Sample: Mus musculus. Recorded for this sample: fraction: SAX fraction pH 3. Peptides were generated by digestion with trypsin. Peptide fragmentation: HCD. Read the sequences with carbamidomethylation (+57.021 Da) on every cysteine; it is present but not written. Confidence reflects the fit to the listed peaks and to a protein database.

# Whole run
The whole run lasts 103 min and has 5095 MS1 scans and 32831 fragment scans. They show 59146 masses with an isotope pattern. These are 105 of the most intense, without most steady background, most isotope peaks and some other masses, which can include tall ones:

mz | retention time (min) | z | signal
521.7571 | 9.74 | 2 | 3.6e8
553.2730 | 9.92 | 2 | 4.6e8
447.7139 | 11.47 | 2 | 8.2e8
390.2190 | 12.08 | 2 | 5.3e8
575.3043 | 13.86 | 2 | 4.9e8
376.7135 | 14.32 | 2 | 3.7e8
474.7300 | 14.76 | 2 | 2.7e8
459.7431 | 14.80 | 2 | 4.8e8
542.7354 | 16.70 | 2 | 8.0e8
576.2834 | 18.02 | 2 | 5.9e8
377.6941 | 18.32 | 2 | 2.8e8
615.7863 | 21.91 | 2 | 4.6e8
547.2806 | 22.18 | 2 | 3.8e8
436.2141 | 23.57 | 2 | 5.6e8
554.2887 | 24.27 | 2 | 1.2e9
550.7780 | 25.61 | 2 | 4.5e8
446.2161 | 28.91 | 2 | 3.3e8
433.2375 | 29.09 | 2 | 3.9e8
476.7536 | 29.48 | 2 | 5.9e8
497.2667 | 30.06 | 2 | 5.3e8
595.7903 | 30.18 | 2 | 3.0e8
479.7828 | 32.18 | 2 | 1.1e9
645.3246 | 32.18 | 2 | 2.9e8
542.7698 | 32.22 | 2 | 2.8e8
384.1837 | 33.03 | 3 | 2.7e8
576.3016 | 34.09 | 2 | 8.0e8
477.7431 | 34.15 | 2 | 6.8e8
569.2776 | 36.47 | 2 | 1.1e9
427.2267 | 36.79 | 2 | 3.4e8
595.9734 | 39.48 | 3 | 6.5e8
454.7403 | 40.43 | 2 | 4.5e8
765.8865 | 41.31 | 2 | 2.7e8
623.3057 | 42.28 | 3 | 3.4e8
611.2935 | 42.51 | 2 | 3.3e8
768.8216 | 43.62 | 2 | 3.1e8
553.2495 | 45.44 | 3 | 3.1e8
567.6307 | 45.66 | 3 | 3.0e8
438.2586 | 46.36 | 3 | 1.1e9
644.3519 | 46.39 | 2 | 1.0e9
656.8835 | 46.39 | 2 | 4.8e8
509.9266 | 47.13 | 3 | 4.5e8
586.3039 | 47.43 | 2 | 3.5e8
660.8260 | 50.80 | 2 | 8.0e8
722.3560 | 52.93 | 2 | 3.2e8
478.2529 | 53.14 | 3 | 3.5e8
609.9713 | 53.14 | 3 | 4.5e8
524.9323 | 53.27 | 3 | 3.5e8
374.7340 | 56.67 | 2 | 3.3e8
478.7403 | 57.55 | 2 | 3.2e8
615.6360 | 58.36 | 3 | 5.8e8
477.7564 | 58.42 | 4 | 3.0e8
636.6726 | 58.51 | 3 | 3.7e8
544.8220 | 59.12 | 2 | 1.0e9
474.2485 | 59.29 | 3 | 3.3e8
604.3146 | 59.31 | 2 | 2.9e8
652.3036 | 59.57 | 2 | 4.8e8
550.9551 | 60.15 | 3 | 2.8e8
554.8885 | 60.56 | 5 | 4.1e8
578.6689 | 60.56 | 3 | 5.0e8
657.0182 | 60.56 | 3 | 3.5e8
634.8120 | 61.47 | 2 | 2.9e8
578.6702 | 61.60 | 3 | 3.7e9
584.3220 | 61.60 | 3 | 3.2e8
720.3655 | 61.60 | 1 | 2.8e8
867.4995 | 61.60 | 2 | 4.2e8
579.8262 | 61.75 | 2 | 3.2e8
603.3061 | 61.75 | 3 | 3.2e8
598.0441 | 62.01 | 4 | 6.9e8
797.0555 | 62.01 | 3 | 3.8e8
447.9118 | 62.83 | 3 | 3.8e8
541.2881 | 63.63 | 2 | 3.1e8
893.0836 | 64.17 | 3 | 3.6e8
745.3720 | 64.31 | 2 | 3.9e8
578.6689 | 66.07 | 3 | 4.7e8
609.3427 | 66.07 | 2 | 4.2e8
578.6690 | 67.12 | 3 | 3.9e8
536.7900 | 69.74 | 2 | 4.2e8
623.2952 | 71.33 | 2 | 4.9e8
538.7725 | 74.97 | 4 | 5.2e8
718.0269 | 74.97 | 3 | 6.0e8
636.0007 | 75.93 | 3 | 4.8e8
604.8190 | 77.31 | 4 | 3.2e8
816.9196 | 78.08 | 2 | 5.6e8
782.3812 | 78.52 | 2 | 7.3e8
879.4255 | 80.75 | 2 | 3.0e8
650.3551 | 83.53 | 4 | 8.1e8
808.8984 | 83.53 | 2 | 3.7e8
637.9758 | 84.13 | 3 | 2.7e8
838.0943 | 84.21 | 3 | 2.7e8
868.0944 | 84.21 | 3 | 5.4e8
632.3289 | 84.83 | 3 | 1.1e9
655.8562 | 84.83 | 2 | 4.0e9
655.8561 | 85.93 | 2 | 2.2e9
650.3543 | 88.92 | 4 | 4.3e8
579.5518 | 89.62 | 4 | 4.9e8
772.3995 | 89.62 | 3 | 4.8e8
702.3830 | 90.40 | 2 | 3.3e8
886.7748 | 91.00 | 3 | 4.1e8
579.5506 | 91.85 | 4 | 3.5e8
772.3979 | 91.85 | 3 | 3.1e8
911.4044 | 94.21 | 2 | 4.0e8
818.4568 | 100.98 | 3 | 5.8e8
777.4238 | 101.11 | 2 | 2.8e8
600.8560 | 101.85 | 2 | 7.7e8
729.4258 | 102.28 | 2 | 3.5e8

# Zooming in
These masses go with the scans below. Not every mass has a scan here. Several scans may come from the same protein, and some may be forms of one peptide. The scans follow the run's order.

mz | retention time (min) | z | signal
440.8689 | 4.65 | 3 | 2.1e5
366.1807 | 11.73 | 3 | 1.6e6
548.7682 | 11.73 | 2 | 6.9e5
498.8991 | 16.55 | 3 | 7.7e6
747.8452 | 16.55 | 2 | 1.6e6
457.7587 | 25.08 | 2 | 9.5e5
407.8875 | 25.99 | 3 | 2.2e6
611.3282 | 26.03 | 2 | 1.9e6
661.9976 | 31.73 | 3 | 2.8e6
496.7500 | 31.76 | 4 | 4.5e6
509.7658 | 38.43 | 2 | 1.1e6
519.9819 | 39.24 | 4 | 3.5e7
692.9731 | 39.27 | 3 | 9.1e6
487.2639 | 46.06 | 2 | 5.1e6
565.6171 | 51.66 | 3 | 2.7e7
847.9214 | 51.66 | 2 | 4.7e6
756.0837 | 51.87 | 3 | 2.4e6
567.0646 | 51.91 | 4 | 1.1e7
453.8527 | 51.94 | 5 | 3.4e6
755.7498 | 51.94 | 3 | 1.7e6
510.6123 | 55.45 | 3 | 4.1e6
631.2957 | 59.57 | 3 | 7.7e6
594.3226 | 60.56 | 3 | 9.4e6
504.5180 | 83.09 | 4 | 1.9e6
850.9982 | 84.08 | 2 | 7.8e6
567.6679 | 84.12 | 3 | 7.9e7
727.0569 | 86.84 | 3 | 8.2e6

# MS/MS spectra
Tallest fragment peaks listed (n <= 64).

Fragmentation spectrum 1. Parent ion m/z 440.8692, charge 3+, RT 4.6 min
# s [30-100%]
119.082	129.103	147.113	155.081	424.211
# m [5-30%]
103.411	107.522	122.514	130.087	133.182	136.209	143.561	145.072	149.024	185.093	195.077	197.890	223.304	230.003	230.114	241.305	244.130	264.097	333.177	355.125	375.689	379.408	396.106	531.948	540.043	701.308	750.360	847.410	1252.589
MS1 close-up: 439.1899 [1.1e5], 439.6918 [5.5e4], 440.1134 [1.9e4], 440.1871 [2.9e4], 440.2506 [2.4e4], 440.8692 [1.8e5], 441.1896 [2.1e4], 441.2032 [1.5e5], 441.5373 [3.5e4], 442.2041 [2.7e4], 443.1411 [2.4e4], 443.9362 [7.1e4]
Putative IDs:
- TQEDPSSKDGEK | 90%
Marked peaks: 129.103 y1-18, 130.087 y1-17, 147.113 y1, 230.114 b2, 333.177 y3, 375.689 y7(2+), 424.211 y8(2+), 750.360 y7, 847.410 y8

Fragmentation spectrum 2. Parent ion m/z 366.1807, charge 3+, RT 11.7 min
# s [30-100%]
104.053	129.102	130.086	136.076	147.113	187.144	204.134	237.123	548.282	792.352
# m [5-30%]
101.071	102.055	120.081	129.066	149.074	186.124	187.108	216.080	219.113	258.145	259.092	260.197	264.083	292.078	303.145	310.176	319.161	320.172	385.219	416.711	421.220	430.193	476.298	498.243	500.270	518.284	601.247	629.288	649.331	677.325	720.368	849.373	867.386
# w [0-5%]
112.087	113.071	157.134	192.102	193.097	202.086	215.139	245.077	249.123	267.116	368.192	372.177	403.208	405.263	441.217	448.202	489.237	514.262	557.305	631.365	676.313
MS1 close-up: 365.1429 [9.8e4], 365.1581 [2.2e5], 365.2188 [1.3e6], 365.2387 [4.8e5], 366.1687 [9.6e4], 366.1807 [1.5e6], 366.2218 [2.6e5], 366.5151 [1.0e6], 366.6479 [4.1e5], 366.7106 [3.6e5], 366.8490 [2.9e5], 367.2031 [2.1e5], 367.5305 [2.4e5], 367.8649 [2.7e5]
Putative IDs:
- TYRLDEDGK | 99%
Marked peaks: 102.055 immonium E, 112.087 immonium R-17, 129.102 y1-18, 130.086 y1-17, 136.076 immonium Y, 147.113 y1, 186.124 y2-18, 187.108 y2-17, 204.134 y2, 237.123 a2, 319.161 y3, 385.219 internal RLD, 403.208 b3-18, 416.711 y7(2+), 421.220 b3, 430.193 y4-18, 448.202 y4, 489.237 y8-18(2+), 498.243 y8(2+), 514.262 internal RLDE, 548.282 internal YRLD, 649.331 b5, 676.313 y6

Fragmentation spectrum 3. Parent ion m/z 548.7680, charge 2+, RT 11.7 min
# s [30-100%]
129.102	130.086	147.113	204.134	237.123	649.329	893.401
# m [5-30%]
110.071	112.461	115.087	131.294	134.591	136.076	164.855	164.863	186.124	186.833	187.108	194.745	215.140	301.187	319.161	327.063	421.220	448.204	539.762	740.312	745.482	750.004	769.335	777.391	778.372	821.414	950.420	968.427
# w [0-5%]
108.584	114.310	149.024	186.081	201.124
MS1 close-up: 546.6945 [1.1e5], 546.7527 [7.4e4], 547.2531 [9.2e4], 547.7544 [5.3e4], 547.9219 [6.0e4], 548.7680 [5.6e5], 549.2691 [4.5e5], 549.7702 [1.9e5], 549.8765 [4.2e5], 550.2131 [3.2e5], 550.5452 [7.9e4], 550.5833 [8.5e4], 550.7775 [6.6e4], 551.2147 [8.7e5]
The same neutral mass as scan 2, at another charge and at about the same time. Recurring here: that scan's b3, b5, y1, y2, y3 and y4.
Putative IDs:
- TYRLDEDGK | 99%
Marked peaks: 129.102 y1-18, 130.086 y1-17, 136.076 immonium Y, 147.113 y1, 186.124 y2-18, 187.108 y2-17, 204.134 y2, 237.123 a2, 319.161 y3, 421.220 b3, 448.204 y4, 539.762 parent-18(2+), 649.329 b5, 778.372 b6, 893.401 b7, 950.420 b8

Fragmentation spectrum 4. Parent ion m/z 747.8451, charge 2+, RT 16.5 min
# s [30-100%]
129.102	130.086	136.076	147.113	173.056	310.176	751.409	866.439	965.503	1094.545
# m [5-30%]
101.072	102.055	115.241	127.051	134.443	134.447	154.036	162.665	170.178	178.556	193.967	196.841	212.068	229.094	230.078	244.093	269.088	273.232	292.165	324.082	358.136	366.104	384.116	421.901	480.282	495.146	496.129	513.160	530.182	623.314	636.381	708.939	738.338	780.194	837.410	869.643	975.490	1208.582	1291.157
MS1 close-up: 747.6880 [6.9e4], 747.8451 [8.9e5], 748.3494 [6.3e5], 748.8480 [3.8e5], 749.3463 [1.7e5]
Putative IDs:
- GDNNEVDDRGLYK | 99%
Marked peaks: 102.055 immonium E, 129.102 y1-18, 130.086 y1-17, 136.076 immonium Y, 147.113 y1, 173.056 b2, 229.094 internal NN, 230.078 internal DN, 244.093 internal NE, 269.088 b3-18, 292.165 y2-18, 310.176 y2, 358.136 internal NNE, 384.116 b4-17, 480.282 y4, 513.160 b5-17, 530.182 b5, 636.381 y5, 751.409 y6, 866.439 y7, 965.503 y8, 1094.545 y9, 1208.582 y10

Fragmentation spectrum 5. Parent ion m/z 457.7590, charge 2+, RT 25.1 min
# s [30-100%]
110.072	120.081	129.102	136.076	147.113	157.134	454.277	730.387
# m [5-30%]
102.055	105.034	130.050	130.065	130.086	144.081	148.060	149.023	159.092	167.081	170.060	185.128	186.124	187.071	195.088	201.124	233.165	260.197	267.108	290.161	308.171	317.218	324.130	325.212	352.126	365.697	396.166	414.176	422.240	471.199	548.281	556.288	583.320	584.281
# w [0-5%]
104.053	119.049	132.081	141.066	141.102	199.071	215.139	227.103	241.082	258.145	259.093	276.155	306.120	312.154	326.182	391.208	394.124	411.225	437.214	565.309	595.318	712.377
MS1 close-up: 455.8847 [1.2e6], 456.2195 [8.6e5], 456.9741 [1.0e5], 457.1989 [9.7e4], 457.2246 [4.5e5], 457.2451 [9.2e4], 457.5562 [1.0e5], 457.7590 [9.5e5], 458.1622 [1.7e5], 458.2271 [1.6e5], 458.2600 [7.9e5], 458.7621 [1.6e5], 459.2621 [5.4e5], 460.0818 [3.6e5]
Putative IDs:
- ALFEHGLK | 99%
Marked peaks: 102.055 immonium E, 110.072 immonium H, 120.081 immonium F, 129.102 y1-18, 130.086 y1-17, 147.113 y1, 157.134 a2, 185.128 b2, 195.088 internal HG, 260.197 y2, 267.108 internal EH, 306.120 internal EHG-18, 308.171 internal HGL, 317.218 y3, 324.130 internal EHG, 365.697 y6(2+), 396.166 internal FEH-18, 414.176 internal FEH, 422.240 y7(2+), 437.214 internal EHGL, 454.277 y4, 471.199 internal FEHG, 565.309 y5-18, 583.320 y5, 712.377 y6-18, 730.387 y6

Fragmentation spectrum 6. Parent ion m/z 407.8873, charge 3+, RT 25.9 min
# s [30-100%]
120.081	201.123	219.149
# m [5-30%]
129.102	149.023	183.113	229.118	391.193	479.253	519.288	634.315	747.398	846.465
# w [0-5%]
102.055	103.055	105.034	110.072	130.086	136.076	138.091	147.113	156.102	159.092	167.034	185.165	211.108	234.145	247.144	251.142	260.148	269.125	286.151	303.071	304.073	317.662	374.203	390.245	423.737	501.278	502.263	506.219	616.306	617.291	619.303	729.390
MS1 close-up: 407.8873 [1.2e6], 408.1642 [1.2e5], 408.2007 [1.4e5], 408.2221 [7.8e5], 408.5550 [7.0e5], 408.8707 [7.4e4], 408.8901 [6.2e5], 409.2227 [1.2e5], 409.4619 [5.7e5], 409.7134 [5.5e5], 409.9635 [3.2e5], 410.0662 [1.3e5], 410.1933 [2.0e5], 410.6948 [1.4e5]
Putative IDs:
- FVEVLDERSK | 99%
Marked peaks: 102.055 immonium E, 120.081 immonium F, 129.102 y1-18, 130.086 y1-17, 147.113 y1, 201.123 internal VE-28, 211.108 internal VE-18, 219.149 a2, 229.118 internal VE, 234.145 y2, 247.144 b2, 251.142 y4-18(2+), 260.148 y4(2+), 286.151 internal ER, 317.662 y5(2+), 374.203 y6(2+), 390.245 y3, 423.737 y7(2+), 479.253 y8-18(2+), 501.278 y4-18, 502.263 y4-17, 519.288 y4, 616.306 y5-18, 617.291 y5-17, 634.315 y5, 729.390 y6-18, 747.398 y6, 846.465 y7

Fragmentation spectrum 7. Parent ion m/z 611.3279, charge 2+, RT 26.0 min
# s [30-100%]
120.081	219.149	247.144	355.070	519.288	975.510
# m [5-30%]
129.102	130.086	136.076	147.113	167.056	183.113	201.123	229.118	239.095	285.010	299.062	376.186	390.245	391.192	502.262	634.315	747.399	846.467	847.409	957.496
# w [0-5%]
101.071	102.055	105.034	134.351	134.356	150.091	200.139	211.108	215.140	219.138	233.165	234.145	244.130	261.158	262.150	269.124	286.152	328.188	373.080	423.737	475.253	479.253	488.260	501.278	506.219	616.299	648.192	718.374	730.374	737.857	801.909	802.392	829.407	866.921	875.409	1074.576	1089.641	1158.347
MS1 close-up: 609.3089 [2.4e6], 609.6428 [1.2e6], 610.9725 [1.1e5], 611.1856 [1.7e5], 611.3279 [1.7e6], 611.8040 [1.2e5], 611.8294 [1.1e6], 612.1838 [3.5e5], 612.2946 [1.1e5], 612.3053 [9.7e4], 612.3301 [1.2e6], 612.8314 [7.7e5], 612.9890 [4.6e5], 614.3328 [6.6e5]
Same neutral mass as scan 6, at another charge and at about the same time. Shared peaks include scan 6's y1, y2, y3, y4, y5, y6, y7 and y7(2+).
Putative IDs:
- FVEVLDERSK | 99%
Marked peaks: 102.055 immonium E, 120.081 immonium F, 129.102 y1-18, 130.086 y1-17, 147.113 y1, 201.123 internal VE-28, 211.108 internal VE-18, 219.149 a2, 229.118 internal VE, 234.145 y2, 247.144 b2, 286.152 internal ER, 328.188 internal VEV, 376.186 b3, 390.245 y3, 423.737 y7(2+), 475.253 b4, 479.253 y8-18(2+), 488.260 y8(2+), 501.278 y4-18, 502.262 y4-17, 519.288 y4, 616.299 y5-18, 634.315 y5, 730.374 y6-17, 747.399 y6, 846.467 y7, 957.496 y8-18, 975.510 y8, 1074.576 y9

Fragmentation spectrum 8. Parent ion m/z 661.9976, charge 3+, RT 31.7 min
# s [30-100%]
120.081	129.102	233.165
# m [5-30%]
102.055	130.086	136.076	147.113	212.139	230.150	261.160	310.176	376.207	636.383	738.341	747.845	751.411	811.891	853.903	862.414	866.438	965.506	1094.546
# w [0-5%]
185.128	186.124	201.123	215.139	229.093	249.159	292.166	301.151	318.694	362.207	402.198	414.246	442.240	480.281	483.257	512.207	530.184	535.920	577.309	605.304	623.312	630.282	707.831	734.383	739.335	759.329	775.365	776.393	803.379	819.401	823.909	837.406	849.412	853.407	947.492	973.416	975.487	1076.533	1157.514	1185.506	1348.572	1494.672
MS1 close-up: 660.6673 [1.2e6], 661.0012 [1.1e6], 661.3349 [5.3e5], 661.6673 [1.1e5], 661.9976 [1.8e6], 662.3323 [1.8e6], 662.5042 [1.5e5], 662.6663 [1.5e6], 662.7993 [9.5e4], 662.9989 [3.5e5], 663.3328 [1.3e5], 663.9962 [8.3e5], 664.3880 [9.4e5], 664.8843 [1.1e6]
Compared with scan 4, this peptide measures about 489.30 Da heavier. The peaks in common include scan 4's y1, y2, y4, y5, y6, y7, y8 and y9.
Putative IDs:
- FLTKGDNNEVDDRGLYK | 99%
Marked peaks: 102.055 immonium E, 120.081 immonium F, 129.102 y1-18, 130.086 y1-17, 136.076 immonium Y, 147.113 y1, 186.124 internal KG, 212.139 internal TK-18, 215.139 internal LT, 229.093 internal NN, 230.150 internal TK, 233.165 a2, 261.160 b2, 292.166 y2-18, 301.151 internal KGD, 310.176 y2, 318.694 y5(2+), 362.207 b3, 376.207 y6(2+), 402.198 internal TKGD, 442.240 internal DRGL, 480.281 y4, 483.257 y8(2+), 636.383 y5, 734.383 y6-17, 739.335 y13-17(2+), 747.845 y13(2+), 751.411 y6, 776.393 b7, 803.379 y14-17(2+), 811.891 y14(2+), 849.412 y7-17, 853.407 y15-18(2+), 853.903 y15-17(2+), 862.414 y15(2+), 866.438 y7, 947.492 y8-18, 965.506 y8, 1076.533 y9-18, 1094.546 y9, 1494.672 y13

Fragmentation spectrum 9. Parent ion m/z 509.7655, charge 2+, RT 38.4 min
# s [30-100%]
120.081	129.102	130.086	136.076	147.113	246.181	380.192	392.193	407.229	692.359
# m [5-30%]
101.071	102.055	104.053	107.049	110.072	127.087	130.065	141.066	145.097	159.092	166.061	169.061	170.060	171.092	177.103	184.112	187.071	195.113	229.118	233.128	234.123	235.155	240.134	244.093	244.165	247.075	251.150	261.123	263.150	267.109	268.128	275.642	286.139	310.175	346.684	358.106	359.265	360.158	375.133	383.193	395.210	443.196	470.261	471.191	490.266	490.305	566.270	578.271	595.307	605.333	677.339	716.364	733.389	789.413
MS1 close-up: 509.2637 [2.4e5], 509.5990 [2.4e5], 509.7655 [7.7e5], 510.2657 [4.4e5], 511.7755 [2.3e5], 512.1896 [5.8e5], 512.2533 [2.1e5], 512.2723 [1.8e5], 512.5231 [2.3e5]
Putative IDs:
- EGVQDMLVK | 99%
Marked peaks: 101.071 immonium Q, 102.055 a1, 104.053 immonium M, 129.102 y1-18, 130.086 y1-17, 147.113 y1, 169.061 b2-18, 187.071 b2, 246.181 y2, 268.128 b3-18, 286.139 b3, 359.265 y3, 360.158 internal DML, 375.133 internal QDM, 490.305 y4, 605.333 y5, 716.364 y6-17, 733.389 y6

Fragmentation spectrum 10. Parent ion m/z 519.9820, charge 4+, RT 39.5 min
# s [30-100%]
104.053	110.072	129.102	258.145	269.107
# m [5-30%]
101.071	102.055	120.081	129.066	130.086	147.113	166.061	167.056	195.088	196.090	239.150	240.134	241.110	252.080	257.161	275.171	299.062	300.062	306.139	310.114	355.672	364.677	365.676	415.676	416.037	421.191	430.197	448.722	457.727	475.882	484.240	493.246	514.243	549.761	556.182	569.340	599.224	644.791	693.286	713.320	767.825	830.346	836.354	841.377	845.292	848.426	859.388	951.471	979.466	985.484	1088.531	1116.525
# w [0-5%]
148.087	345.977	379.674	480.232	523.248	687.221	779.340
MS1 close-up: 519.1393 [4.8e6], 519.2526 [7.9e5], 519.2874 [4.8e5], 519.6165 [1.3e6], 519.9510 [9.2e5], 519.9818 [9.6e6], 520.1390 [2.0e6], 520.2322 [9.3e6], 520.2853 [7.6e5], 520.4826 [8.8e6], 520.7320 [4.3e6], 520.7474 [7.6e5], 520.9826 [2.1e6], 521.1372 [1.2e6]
Putative IDs:
- MHARDFTVSAMHGDMDQK | 99%
Marked peaks: 101.071 immonium Q, 104.053 immonium M, 110.072 immonium H, 120.081 immonium F, 129.102 y1-18, 130.086 y1-17, 147.113 y1, 195.088 internal HG, 241.110 a2, 257.161 y2-18, 258.145 y2-17, 269.107 b2, 275.171 y2, 306.139 b5(2+), 310.114 internal HGD, 379.674 b6(2+), 415.676 y7(2+), 421.191 b7-18(2+), 430.197 b7(2+), 480.232 internal HARD, 514.243 b9-18(2+), 523.248 b9(2+), 549.761 b10-18(2+), 693.286 y6, 830.346 y7, 841.377 b7-18, 859.388 b7, 1088.531 a10, 1116.525 b10

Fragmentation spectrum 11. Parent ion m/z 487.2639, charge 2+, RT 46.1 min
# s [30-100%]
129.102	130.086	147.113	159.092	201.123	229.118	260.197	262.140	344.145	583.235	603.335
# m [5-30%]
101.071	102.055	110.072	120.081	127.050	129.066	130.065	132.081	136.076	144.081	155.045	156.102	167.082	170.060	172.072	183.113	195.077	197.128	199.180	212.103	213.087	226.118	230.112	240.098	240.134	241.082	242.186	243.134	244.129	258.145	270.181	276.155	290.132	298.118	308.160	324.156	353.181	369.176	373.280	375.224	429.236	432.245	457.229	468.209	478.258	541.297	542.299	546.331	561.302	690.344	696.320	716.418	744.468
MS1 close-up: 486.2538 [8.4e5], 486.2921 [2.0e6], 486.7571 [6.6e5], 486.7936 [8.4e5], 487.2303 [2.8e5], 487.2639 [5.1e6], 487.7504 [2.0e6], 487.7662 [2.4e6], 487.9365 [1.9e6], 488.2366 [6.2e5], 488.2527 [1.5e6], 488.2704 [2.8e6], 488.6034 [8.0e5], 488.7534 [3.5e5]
Putative IDs:
- QELDDILK | 99%
Marked peaks: 101.071 a1, 102.055 immonium E, 129.102 y1-18, 130.086 y1-17, 147.113 y1, 230.112 a2, 240.098 b2-18, 241.082 b2-17, 242.186 y2-18, 260.197 y2, 344.145 internal LDD, 353.181 b3-18, 373.280 y3, 457.229 internal LDDI, 468.209 b4-18, 478.258 parent-18(2+), 583.235 b5-18, 603.335 y5, 696.320 b6-18, 716.418 y6

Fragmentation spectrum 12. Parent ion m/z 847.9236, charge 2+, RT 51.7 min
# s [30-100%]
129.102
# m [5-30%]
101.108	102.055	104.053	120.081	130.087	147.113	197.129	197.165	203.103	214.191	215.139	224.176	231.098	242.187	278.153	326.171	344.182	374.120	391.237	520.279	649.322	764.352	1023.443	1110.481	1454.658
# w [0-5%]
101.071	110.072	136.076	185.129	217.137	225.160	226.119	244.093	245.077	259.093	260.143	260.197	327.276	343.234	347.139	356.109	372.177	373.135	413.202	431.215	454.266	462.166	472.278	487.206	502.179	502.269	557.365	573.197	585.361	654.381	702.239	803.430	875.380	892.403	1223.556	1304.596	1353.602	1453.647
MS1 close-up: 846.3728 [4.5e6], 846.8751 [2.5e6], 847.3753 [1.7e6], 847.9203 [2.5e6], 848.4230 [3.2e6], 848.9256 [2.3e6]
Putative IDs:
- KLTELSMQDEELMK | 99%
Marked peaks: 101.071 immonium Q, 101.108 a1, 102.055 immonium E, 104.053 immonium M, 129.102 y1-18, 130.087 y1-17, 147.113 y1, 197.129 internal LT-18, 203.103 internal TE-28, 214.191 a2, 215.139 internal LT, 224.176 b2-18, 225.160 b2-17, 231.098 internal TE, 242.187 b2, 244.093 internal QD, 245.077 internal DE, 259.093 internal EE, 260.143 y2-18, 278.153 y2, 326.171 internal LTE-18, 343.234 b3, 344.182 internal LTE, 347.139 internal SMQ, 356.109 internal DEE-18, 372.177 internal EEL, 373.135 internal QDE, 374.120 internal DEE, 391.237 y3, 431.215 internal TELS, 454.266 b4-18, 462.166 internal SMQD, 472.278 b4, 487.206 internal DEEL, 502.179 internal QDEE, 502.269 y4-18, 520.279 y4, 557.365 a5, 585.361 b5, 649.322 y5, 654.381 b6-18, 764.352 y6, 803.430 b7, 875.380 y7-17, 892.403 y7, 1023.443 y8, 1110.481 y9, 1223.556 y10, 1304.596 b11, 1453.647 y12, 1454.658 y12 13C

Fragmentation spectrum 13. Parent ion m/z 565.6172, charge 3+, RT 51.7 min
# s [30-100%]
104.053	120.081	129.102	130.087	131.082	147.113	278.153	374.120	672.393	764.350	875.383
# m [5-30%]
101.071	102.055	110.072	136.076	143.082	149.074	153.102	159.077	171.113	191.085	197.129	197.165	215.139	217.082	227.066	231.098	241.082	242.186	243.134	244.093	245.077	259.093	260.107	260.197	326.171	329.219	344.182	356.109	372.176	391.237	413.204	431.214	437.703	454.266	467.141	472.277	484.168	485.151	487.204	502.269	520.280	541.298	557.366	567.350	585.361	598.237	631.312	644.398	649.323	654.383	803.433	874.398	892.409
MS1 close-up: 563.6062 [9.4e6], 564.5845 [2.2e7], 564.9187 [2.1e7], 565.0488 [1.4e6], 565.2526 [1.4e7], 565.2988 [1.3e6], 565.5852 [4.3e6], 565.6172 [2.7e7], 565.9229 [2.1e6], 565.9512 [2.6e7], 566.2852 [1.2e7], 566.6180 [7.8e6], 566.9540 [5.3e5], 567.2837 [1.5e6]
The same neutral mass as scan 12, in a different charge state and at about the same time. The peaks in common include that scan's b7, y1, y2, y3, y4, y5, y6 and y7.
Putative IDs:
- KLTELSMQDEELMK | 99%
Marked peaks: 101.071 immonium Q, 102.055 immonium E, 104.053 immonium M, 129.102 y1-18, 130.087 y1-17, 147.113 y1, 197.129 internal LT-18, 215.139 internal LT, 217.082 internal DE-28, 227.066 internal DE-18, 231.098 internal TE, 241.082 internal EE-18, 242.186 b2, 243.134 internal EL, 244.093 internal QD, 245.077 internal DE, 259.093 internal EE, 260.107 internal MQ, 278.153 y2, 326.171 internal LTE-18, 344.182 internal LTE, 356.109 internal DEE-18, 372.176 internal EEL, 374.120 internal DEE, 391.237 y3, 431.214 internal TELS, 437.703 y7-18(2+), 454.266 b4-18, 472.277 b4, 487.204 internal DEEL, 502.269 y4-18, 520.280 y4, 557.366 a5, 567.350 b5-18, 585.361 b5, 631.312 y5-18, 644.398 a6, 649.323 y5, 654.383 b6-18, 672.393 b6, 764.350 y6, 803.433 b7, 874.398 y7-18, 875.383 y7-17, 892.409 y7

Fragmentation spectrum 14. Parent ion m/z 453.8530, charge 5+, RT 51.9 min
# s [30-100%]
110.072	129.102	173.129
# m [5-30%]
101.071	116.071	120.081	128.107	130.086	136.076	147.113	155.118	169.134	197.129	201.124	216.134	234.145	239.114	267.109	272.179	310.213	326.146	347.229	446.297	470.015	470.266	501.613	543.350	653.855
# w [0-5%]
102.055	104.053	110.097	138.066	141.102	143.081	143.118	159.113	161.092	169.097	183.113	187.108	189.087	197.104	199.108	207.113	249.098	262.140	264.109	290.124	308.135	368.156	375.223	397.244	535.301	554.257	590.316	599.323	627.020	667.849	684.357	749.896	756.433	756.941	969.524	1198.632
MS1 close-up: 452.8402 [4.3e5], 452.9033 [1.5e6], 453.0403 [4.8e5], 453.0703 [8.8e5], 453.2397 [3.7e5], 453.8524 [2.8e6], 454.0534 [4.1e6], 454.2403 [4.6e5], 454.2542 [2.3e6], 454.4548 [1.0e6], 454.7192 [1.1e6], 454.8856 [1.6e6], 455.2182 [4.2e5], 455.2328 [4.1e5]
Putative IDs:
- TVSTHEVFLQRLSSHPVLSK | 90%
Marked peaks: 101.071 immonium Q, 102.055 immonium E, 110.072 immonium H, 120.081 immonium F, 129.102 y1-18, 130.086 y1-17, 147.113 y1, 159.113 internal VS-28, 161.092 internal ST-28, 169.097 internal VS-18, 169.134 internal PV-28, 173.129 a2, 183.113 b2-18, 187.108 internal VS, 189.087 internal ST, 197.129 internal PV, 201.124 b2, 216.134 y2-18, 234.145 y2, 239.114 internal TH, 249.098 internal HE-18, 267.109 internal HE, 272.179 y5(2+), 308.135 internal STH-18, 310.213 internal PVL, 326.146 internal STH, 347.229 y3, 368.156 internal THE, 375.223 y10(3+), 397.244 internal PVLS, 446.297 y4, 543.350 y5, 756.433 y13(2+), 756.941 y13(2+) 13C

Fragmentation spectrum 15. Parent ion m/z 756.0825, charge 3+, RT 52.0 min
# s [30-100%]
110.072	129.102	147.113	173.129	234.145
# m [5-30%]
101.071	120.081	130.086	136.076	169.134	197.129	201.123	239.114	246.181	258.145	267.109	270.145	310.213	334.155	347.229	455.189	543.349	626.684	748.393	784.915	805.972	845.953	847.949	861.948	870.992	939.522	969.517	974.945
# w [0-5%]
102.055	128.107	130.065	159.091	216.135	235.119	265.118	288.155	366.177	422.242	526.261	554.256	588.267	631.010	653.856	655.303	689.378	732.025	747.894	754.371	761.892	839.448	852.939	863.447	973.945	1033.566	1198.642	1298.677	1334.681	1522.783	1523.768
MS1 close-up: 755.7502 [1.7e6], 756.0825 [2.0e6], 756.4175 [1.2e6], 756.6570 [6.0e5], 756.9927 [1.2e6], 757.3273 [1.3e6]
Putative IDs:
- TVSTHEVFLQRLSSHPVLSK with an M+1 precursor | 99%
Marked peaks: 101.071 immonium Q, 102.055 immonium E, 110.072 immonium H, 120.081 immonium F, 129.102 y1-18, 130.086 y1-17, 147.113 y1, 169.134 internal PV-28, 173.129 a2, 197.129 internal PV, 201.123 b2, 216.135 y2-18, 234.145 y2, 235.119 internal HP, 239.114 internal TH, 267.109 internal HE, 270.145 b3-18, 288.155 b3, 310.213 internal PVL, 347.229 y3, 366.177 internal HEV, 455.189 internal STHE, 526.261 b5, 543.349 y5, 655.303 b6, 754.371 b7, 805.972 y14(2+), 852.939 b15-18(2+), 861.948 b15(2+), 1298.677 b11

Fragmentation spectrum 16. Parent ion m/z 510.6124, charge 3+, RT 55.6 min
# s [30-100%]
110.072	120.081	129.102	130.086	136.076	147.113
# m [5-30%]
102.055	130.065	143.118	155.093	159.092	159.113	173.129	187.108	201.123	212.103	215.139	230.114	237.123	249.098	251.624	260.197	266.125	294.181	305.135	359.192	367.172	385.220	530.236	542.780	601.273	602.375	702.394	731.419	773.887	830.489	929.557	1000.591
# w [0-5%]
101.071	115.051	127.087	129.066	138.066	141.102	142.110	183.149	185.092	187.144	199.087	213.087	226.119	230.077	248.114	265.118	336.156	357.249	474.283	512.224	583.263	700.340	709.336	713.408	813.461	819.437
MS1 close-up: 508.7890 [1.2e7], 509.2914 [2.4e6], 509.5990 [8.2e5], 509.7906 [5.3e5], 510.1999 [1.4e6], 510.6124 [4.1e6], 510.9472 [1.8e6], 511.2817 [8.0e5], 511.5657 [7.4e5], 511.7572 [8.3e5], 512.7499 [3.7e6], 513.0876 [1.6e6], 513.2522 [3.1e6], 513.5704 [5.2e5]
Putative IDs:
- HQTYAVVERWLK | 99%
Marked peaks: 101.071 immonium Q, 102.055 immonium E, 110.072 immonium H, 129.102 y1-18, 130.086 y1-17, 136.076 immonium Y, 147.113 y1, 159.092 immonium W, 212.103 internal QT-18, 230.114 internal QT, 237.123 internal TY-28, 248.114 b2-18, 249.098 b2-17, 260.197 y2, 265.118 internal TY, 266.125 b2, 336.156 internal TYA, 367.172 b3, 385.220 internal VER, 512.224 b4-18, 530.236 b4, 542.780 b9(2+), 583.263 b5-18, 601.273 b5, 602.375 y4, 700.340 b6, 713.408 y5-18, 731.419 y5, 813.461 y6-17, 830.489 y6, 929.557 y7, 1000.591 y8

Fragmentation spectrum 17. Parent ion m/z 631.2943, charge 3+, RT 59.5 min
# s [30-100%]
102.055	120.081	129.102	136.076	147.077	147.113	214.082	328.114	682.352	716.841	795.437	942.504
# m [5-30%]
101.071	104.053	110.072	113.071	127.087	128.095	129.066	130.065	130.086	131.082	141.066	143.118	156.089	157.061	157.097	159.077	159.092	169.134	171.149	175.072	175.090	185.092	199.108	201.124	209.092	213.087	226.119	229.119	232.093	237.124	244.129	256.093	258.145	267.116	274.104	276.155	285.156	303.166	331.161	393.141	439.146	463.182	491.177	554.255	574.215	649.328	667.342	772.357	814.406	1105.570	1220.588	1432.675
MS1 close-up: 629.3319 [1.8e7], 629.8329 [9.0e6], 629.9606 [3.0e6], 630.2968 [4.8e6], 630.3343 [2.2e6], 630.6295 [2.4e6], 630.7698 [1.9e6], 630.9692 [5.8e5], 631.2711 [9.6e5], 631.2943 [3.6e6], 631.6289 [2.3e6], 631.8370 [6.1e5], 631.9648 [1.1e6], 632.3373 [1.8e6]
Putative IDs:
- SSGVEPDDYFLSRYEK | 99%
Marked peaks: 102.055 immonium E, 120.081 immonium F, 129.102 y1-18, 130.086 y1-17, 136.076 immonium Y, 147.077 a2, 147.113 y1, 157.061 b2-18, 157.097 internal GV, 175.072 b2, 185.092 internal PD-28, 201.124 internal LS, 213.087 internal PD, 214.082 b3-18, 226.119 internal SGV-18, 229.119 internal VE, 232.093 b3, 244.129 internal SGV, 258.145 y2-18, 276.155 y2, 303.166 a4, 328.114 internal PDD, 331.161 b4, 491.177 internal PDDY, 682.352 y5, 716.841 y11(2+), 772.357 y12-18(2+), 795.437 y6, 942.504 y7, 1105.570 y8, 1220.588 y9, 1432.675 y11

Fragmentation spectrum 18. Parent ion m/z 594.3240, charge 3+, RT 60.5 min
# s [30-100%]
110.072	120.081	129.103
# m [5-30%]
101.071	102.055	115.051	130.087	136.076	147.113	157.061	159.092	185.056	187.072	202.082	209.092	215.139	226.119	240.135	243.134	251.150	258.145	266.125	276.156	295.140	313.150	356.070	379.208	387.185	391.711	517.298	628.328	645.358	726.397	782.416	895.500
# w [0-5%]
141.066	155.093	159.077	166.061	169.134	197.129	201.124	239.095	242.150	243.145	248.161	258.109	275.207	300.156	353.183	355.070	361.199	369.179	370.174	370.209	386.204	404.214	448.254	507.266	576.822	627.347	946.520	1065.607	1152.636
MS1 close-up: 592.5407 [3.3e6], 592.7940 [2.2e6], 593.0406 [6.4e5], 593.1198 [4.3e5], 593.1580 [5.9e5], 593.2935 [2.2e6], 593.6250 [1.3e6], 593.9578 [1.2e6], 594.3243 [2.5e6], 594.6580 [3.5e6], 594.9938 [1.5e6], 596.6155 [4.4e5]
Putative IDs:
- SNKGELSGLLHQLQEK | 99%
Marked peaks: 101.071 immonium Q, 102.055 immonium E, 110.072 immonium H, 129.103 y1-18, 130.087 y1-17, 147.113 y1, 159.077 internal GE-28, 185.056 b2-17, 187.072 internal GE, 201.124 internal LS, 202.082 b2, 215.139 internal EL-28, 242.150 internal QL, 243.134 internal EL, 243.145 internal NK, 251.150 internal LH, 258.109 internal QE, 258.145 y2-18, 266.125 internal HQ, 276.156 y2, 300.156 internal GEL, 313.150 b3-17, 370.174 b4-17, 370.209 internal QLQ, 379.208 internal LHQ, 386.204 y3-18, 387.185 y3-17, 391.711 y6(2+), 404.214 y3, 448.254 y7(2+), 507.266 internal HQLQ, 517.298 y4, 576.822 y10(2+), 627.347 y5-18, 628.328 y5-17, 645.358 y5, 726.397 y13(2+), 782.416 y6, 895.500 y7, 1065.607 y9, 1152.636 y10

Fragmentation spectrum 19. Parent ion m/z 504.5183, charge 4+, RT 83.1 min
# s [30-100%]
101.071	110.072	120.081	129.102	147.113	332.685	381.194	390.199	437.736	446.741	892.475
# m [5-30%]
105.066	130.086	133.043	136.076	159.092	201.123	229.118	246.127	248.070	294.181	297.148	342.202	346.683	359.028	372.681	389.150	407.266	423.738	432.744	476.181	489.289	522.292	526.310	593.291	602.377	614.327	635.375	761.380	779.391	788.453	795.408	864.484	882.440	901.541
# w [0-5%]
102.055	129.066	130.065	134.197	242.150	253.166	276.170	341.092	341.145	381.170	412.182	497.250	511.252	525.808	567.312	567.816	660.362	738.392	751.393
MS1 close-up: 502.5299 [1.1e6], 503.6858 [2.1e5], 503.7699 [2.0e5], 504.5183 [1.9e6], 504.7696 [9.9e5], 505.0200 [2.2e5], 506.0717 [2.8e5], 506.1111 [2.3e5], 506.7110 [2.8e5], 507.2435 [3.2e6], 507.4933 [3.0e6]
Putative IDs:
- HARNNVSLLQSCIDLFK | 99%
Marked peaks: 101.071 immonium Q, 110.072 immonium H, 120.081 immonium F, 129.102 y1-18, 130.086 y1-17, 133.043 immonium C(cam), 147.113 y1, 201.123 internal SL, 229.118 internal ID, 242.150 internal LQ, 248.070 internal SC, 276.170 y2-18, 294.181 y2, 297.148 b5(2+), 342.202 internal IDL, 346.683 b6(2+), 381.194 b7-18(2+), 389.150 internal CID, 390.199 b7(2+), 407.266 y3, 437.736 b8-18(2+), 446.741 b8(2+), 476.181 internal SCID, 522.292 y4, 567.312 b10(2+), 567.816 b10(2+) 13C, 593.291 b5, 635.375 y5, 751.393 a7, 761.380 b7-18, 779.391 b7, 795.408 y6, 864.484 a8, 882.440 y7, 892.475 b8

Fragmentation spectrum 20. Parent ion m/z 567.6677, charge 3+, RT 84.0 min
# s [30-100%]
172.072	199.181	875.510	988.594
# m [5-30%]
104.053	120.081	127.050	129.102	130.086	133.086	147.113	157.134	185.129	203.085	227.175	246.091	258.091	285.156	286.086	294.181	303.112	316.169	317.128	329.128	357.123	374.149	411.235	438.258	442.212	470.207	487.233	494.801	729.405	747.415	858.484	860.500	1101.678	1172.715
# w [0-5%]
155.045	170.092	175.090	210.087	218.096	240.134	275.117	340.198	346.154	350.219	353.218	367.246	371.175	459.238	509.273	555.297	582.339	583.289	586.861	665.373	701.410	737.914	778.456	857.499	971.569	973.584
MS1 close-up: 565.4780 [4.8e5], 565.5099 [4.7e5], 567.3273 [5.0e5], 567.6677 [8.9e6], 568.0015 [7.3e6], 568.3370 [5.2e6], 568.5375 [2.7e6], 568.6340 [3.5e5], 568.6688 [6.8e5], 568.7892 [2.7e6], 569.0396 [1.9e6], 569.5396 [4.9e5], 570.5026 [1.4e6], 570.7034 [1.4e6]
Putative IDs:
- LIGNMALLPLRSQFK | 99%
Marked peaks: 104.053 immonium M, 120.081 immonium F, 129.102 y1-18, 130.086 y1-17, 147.113 y1, 157.134 internal AL-28, 172.072 internal GN, 175.090 internal MA-28, 185.129 internal AL, 199.181 a2, 203.085 internal MA, 218.096 internal NM-28, 227.175 b2, 246.091 internal NM, 285.156 internal IGN, 294.181 y2, 303.112 internal GNM, 316.169 internal MAL, 317.128 internal NMA, 367.246 internal PLR, 374.149 internal GNMA, 438.258 y7(2+), 494.801 y8(2+), 509.273 y4, 582.339 internal PLRSQ, 583.289 b6-17, 586.861 y10(2+), 665.373 y5, 729.405 y13-17(2+), 737.914 y13(2+), 778.456 y6, 857.499 y7-18, 858.484 y7-17, 875.510 y7, 971.569 y8-17, 988.594 y8, 1101.678 y9, 1172.715 y10

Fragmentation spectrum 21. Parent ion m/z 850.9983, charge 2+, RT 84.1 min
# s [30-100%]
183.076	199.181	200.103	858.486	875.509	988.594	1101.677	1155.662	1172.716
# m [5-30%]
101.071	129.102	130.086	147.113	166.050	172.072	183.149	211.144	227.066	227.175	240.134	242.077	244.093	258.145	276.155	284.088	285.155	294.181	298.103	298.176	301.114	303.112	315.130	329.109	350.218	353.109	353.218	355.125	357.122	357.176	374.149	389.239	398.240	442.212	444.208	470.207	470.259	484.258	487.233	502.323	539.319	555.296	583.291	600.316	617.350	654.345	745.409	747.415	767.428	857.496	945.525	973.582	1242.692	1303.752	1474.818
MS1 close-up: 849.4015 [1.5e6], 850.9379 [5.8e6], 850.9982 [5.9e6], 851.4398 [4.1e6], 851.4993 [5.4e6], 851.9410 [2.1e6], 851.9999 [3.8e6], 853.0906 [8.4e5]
The same neutral mass as scan 20, at another charge and at about the same time. Shared peaks include scan 20's b2, y1, y2, y7, y8, y9 and y10.
Putative IDs:
- LIGNMALLPLRSQFK | 99%
Marked peaks: 101.071 immonium Q, 129.102 y1-18, 130.086 y1-17, 147.113 y1, 199.181 a2, 227.175 b2, 285.155 internal IGN, 294.181 y2, 303.112 internal GNM, 374.149 internal GNMA, 398.240 b4, 583.291 b6-17, 600.316 b6, 857.496 y7-18, 858.486 y7-17, 875.509 y7, 988.594 y8, 1101.677 y9, 1172.716 y10, 1303.752 y11, 1474.818 y13

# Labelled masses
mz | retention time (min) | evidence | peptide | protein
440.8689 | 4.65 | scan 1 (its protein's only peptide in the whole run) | TQEDPSSKDGEK | Slc35c1 (rests on one peptide)
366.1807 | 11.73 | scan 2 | TYRLDEDGK | Sgsm3
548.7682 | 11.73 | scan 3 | TYRLDEDGK | Sgsm3
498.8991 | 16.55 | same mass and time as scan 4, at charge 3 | GDNNEVDDRGLYK | Sec11c
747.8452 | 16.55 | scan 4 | GDNNEVDDRGLYK | Sec11c
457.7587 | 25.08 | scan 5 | ALFEHGLK | Sgsm3
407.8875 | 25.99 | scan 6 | FVEVLDERSK | Sgsm3
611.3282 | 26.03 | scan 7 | FVEVLDERSK | Sgsm3
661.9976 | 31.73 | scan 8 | FLTKGDNNEVDDRGLYK | Sec11c
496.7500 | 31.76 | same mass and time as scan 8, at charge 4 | FLTKGDNNEVDDRGLYK | Sec11c
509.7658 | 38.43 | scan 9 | EGVQDMLVK | Sgsm3
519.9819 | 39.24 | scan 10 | MHARDFTVSAMHGDMDQK | Eif4a1
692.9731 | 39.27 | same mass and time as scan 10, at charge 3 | MHARDFTVSAMHGDMDQK | Eif4a1
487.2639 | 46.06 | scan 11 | QELDDILK | Chd4 (or a close relative)
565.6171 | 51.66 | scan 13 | KLTELSMQDEELMK | Timm10
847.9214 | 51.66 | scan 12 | KLTELSMQDEELMK | Timm10
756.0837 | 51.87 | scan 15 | TVSTHEVFLQRLSSHPVLSK with an M+1 precursor | Snx5
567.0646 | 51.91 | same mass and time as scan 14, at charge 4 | TVSTHEVFLQRLSSHPVLSK | Snx5
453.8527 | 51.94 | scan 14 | TVSTHEVFLQRLSSHPVLSK | Snx5
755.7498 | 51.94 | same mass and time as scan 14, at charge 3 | TVSTHEVFLQRLSSHPVLSK | Snx5
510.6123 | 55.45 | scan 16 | HQTYAVVERWLK | Rab25
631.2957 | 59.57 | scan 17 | SSGVEPDDYFLSRYEK | Exog
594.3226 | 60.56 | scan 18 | SNKGELSGLLHQLQEK | Ktn1
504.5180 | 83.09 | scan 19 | HARNNVSLLQSCIDLFK | Snx5
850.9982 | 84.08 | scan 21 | LIGNMALLPLRSQFK | Arpc3
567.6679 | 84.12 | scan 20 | LIGNMALLPLRSQFK | Arpc3
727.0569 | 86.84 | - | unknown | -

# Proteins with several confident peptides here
- Scans 2, 3, 5, 6, 7 and 9: 4 peptides of Small G protein signaling modulator 3 (Sgsm3, Q8VCZ6). These scans cover residues 533-542, 570-577, 616-624 and 732-740 of its 750 residues.
- Scans 4 and 8: 2 peptides of Signal peptidase complex catalytic subunit SEC11C (Sec11c, Q9D8V7). These scans cover residues 123-139 of its 192 residues.
- Scans 14, 15 and 19: 2 peptides of Sorting nexin-5 (Snx5, Q9D8U8). These scans cover residues 139-158 and 386-402 of its 404 residues.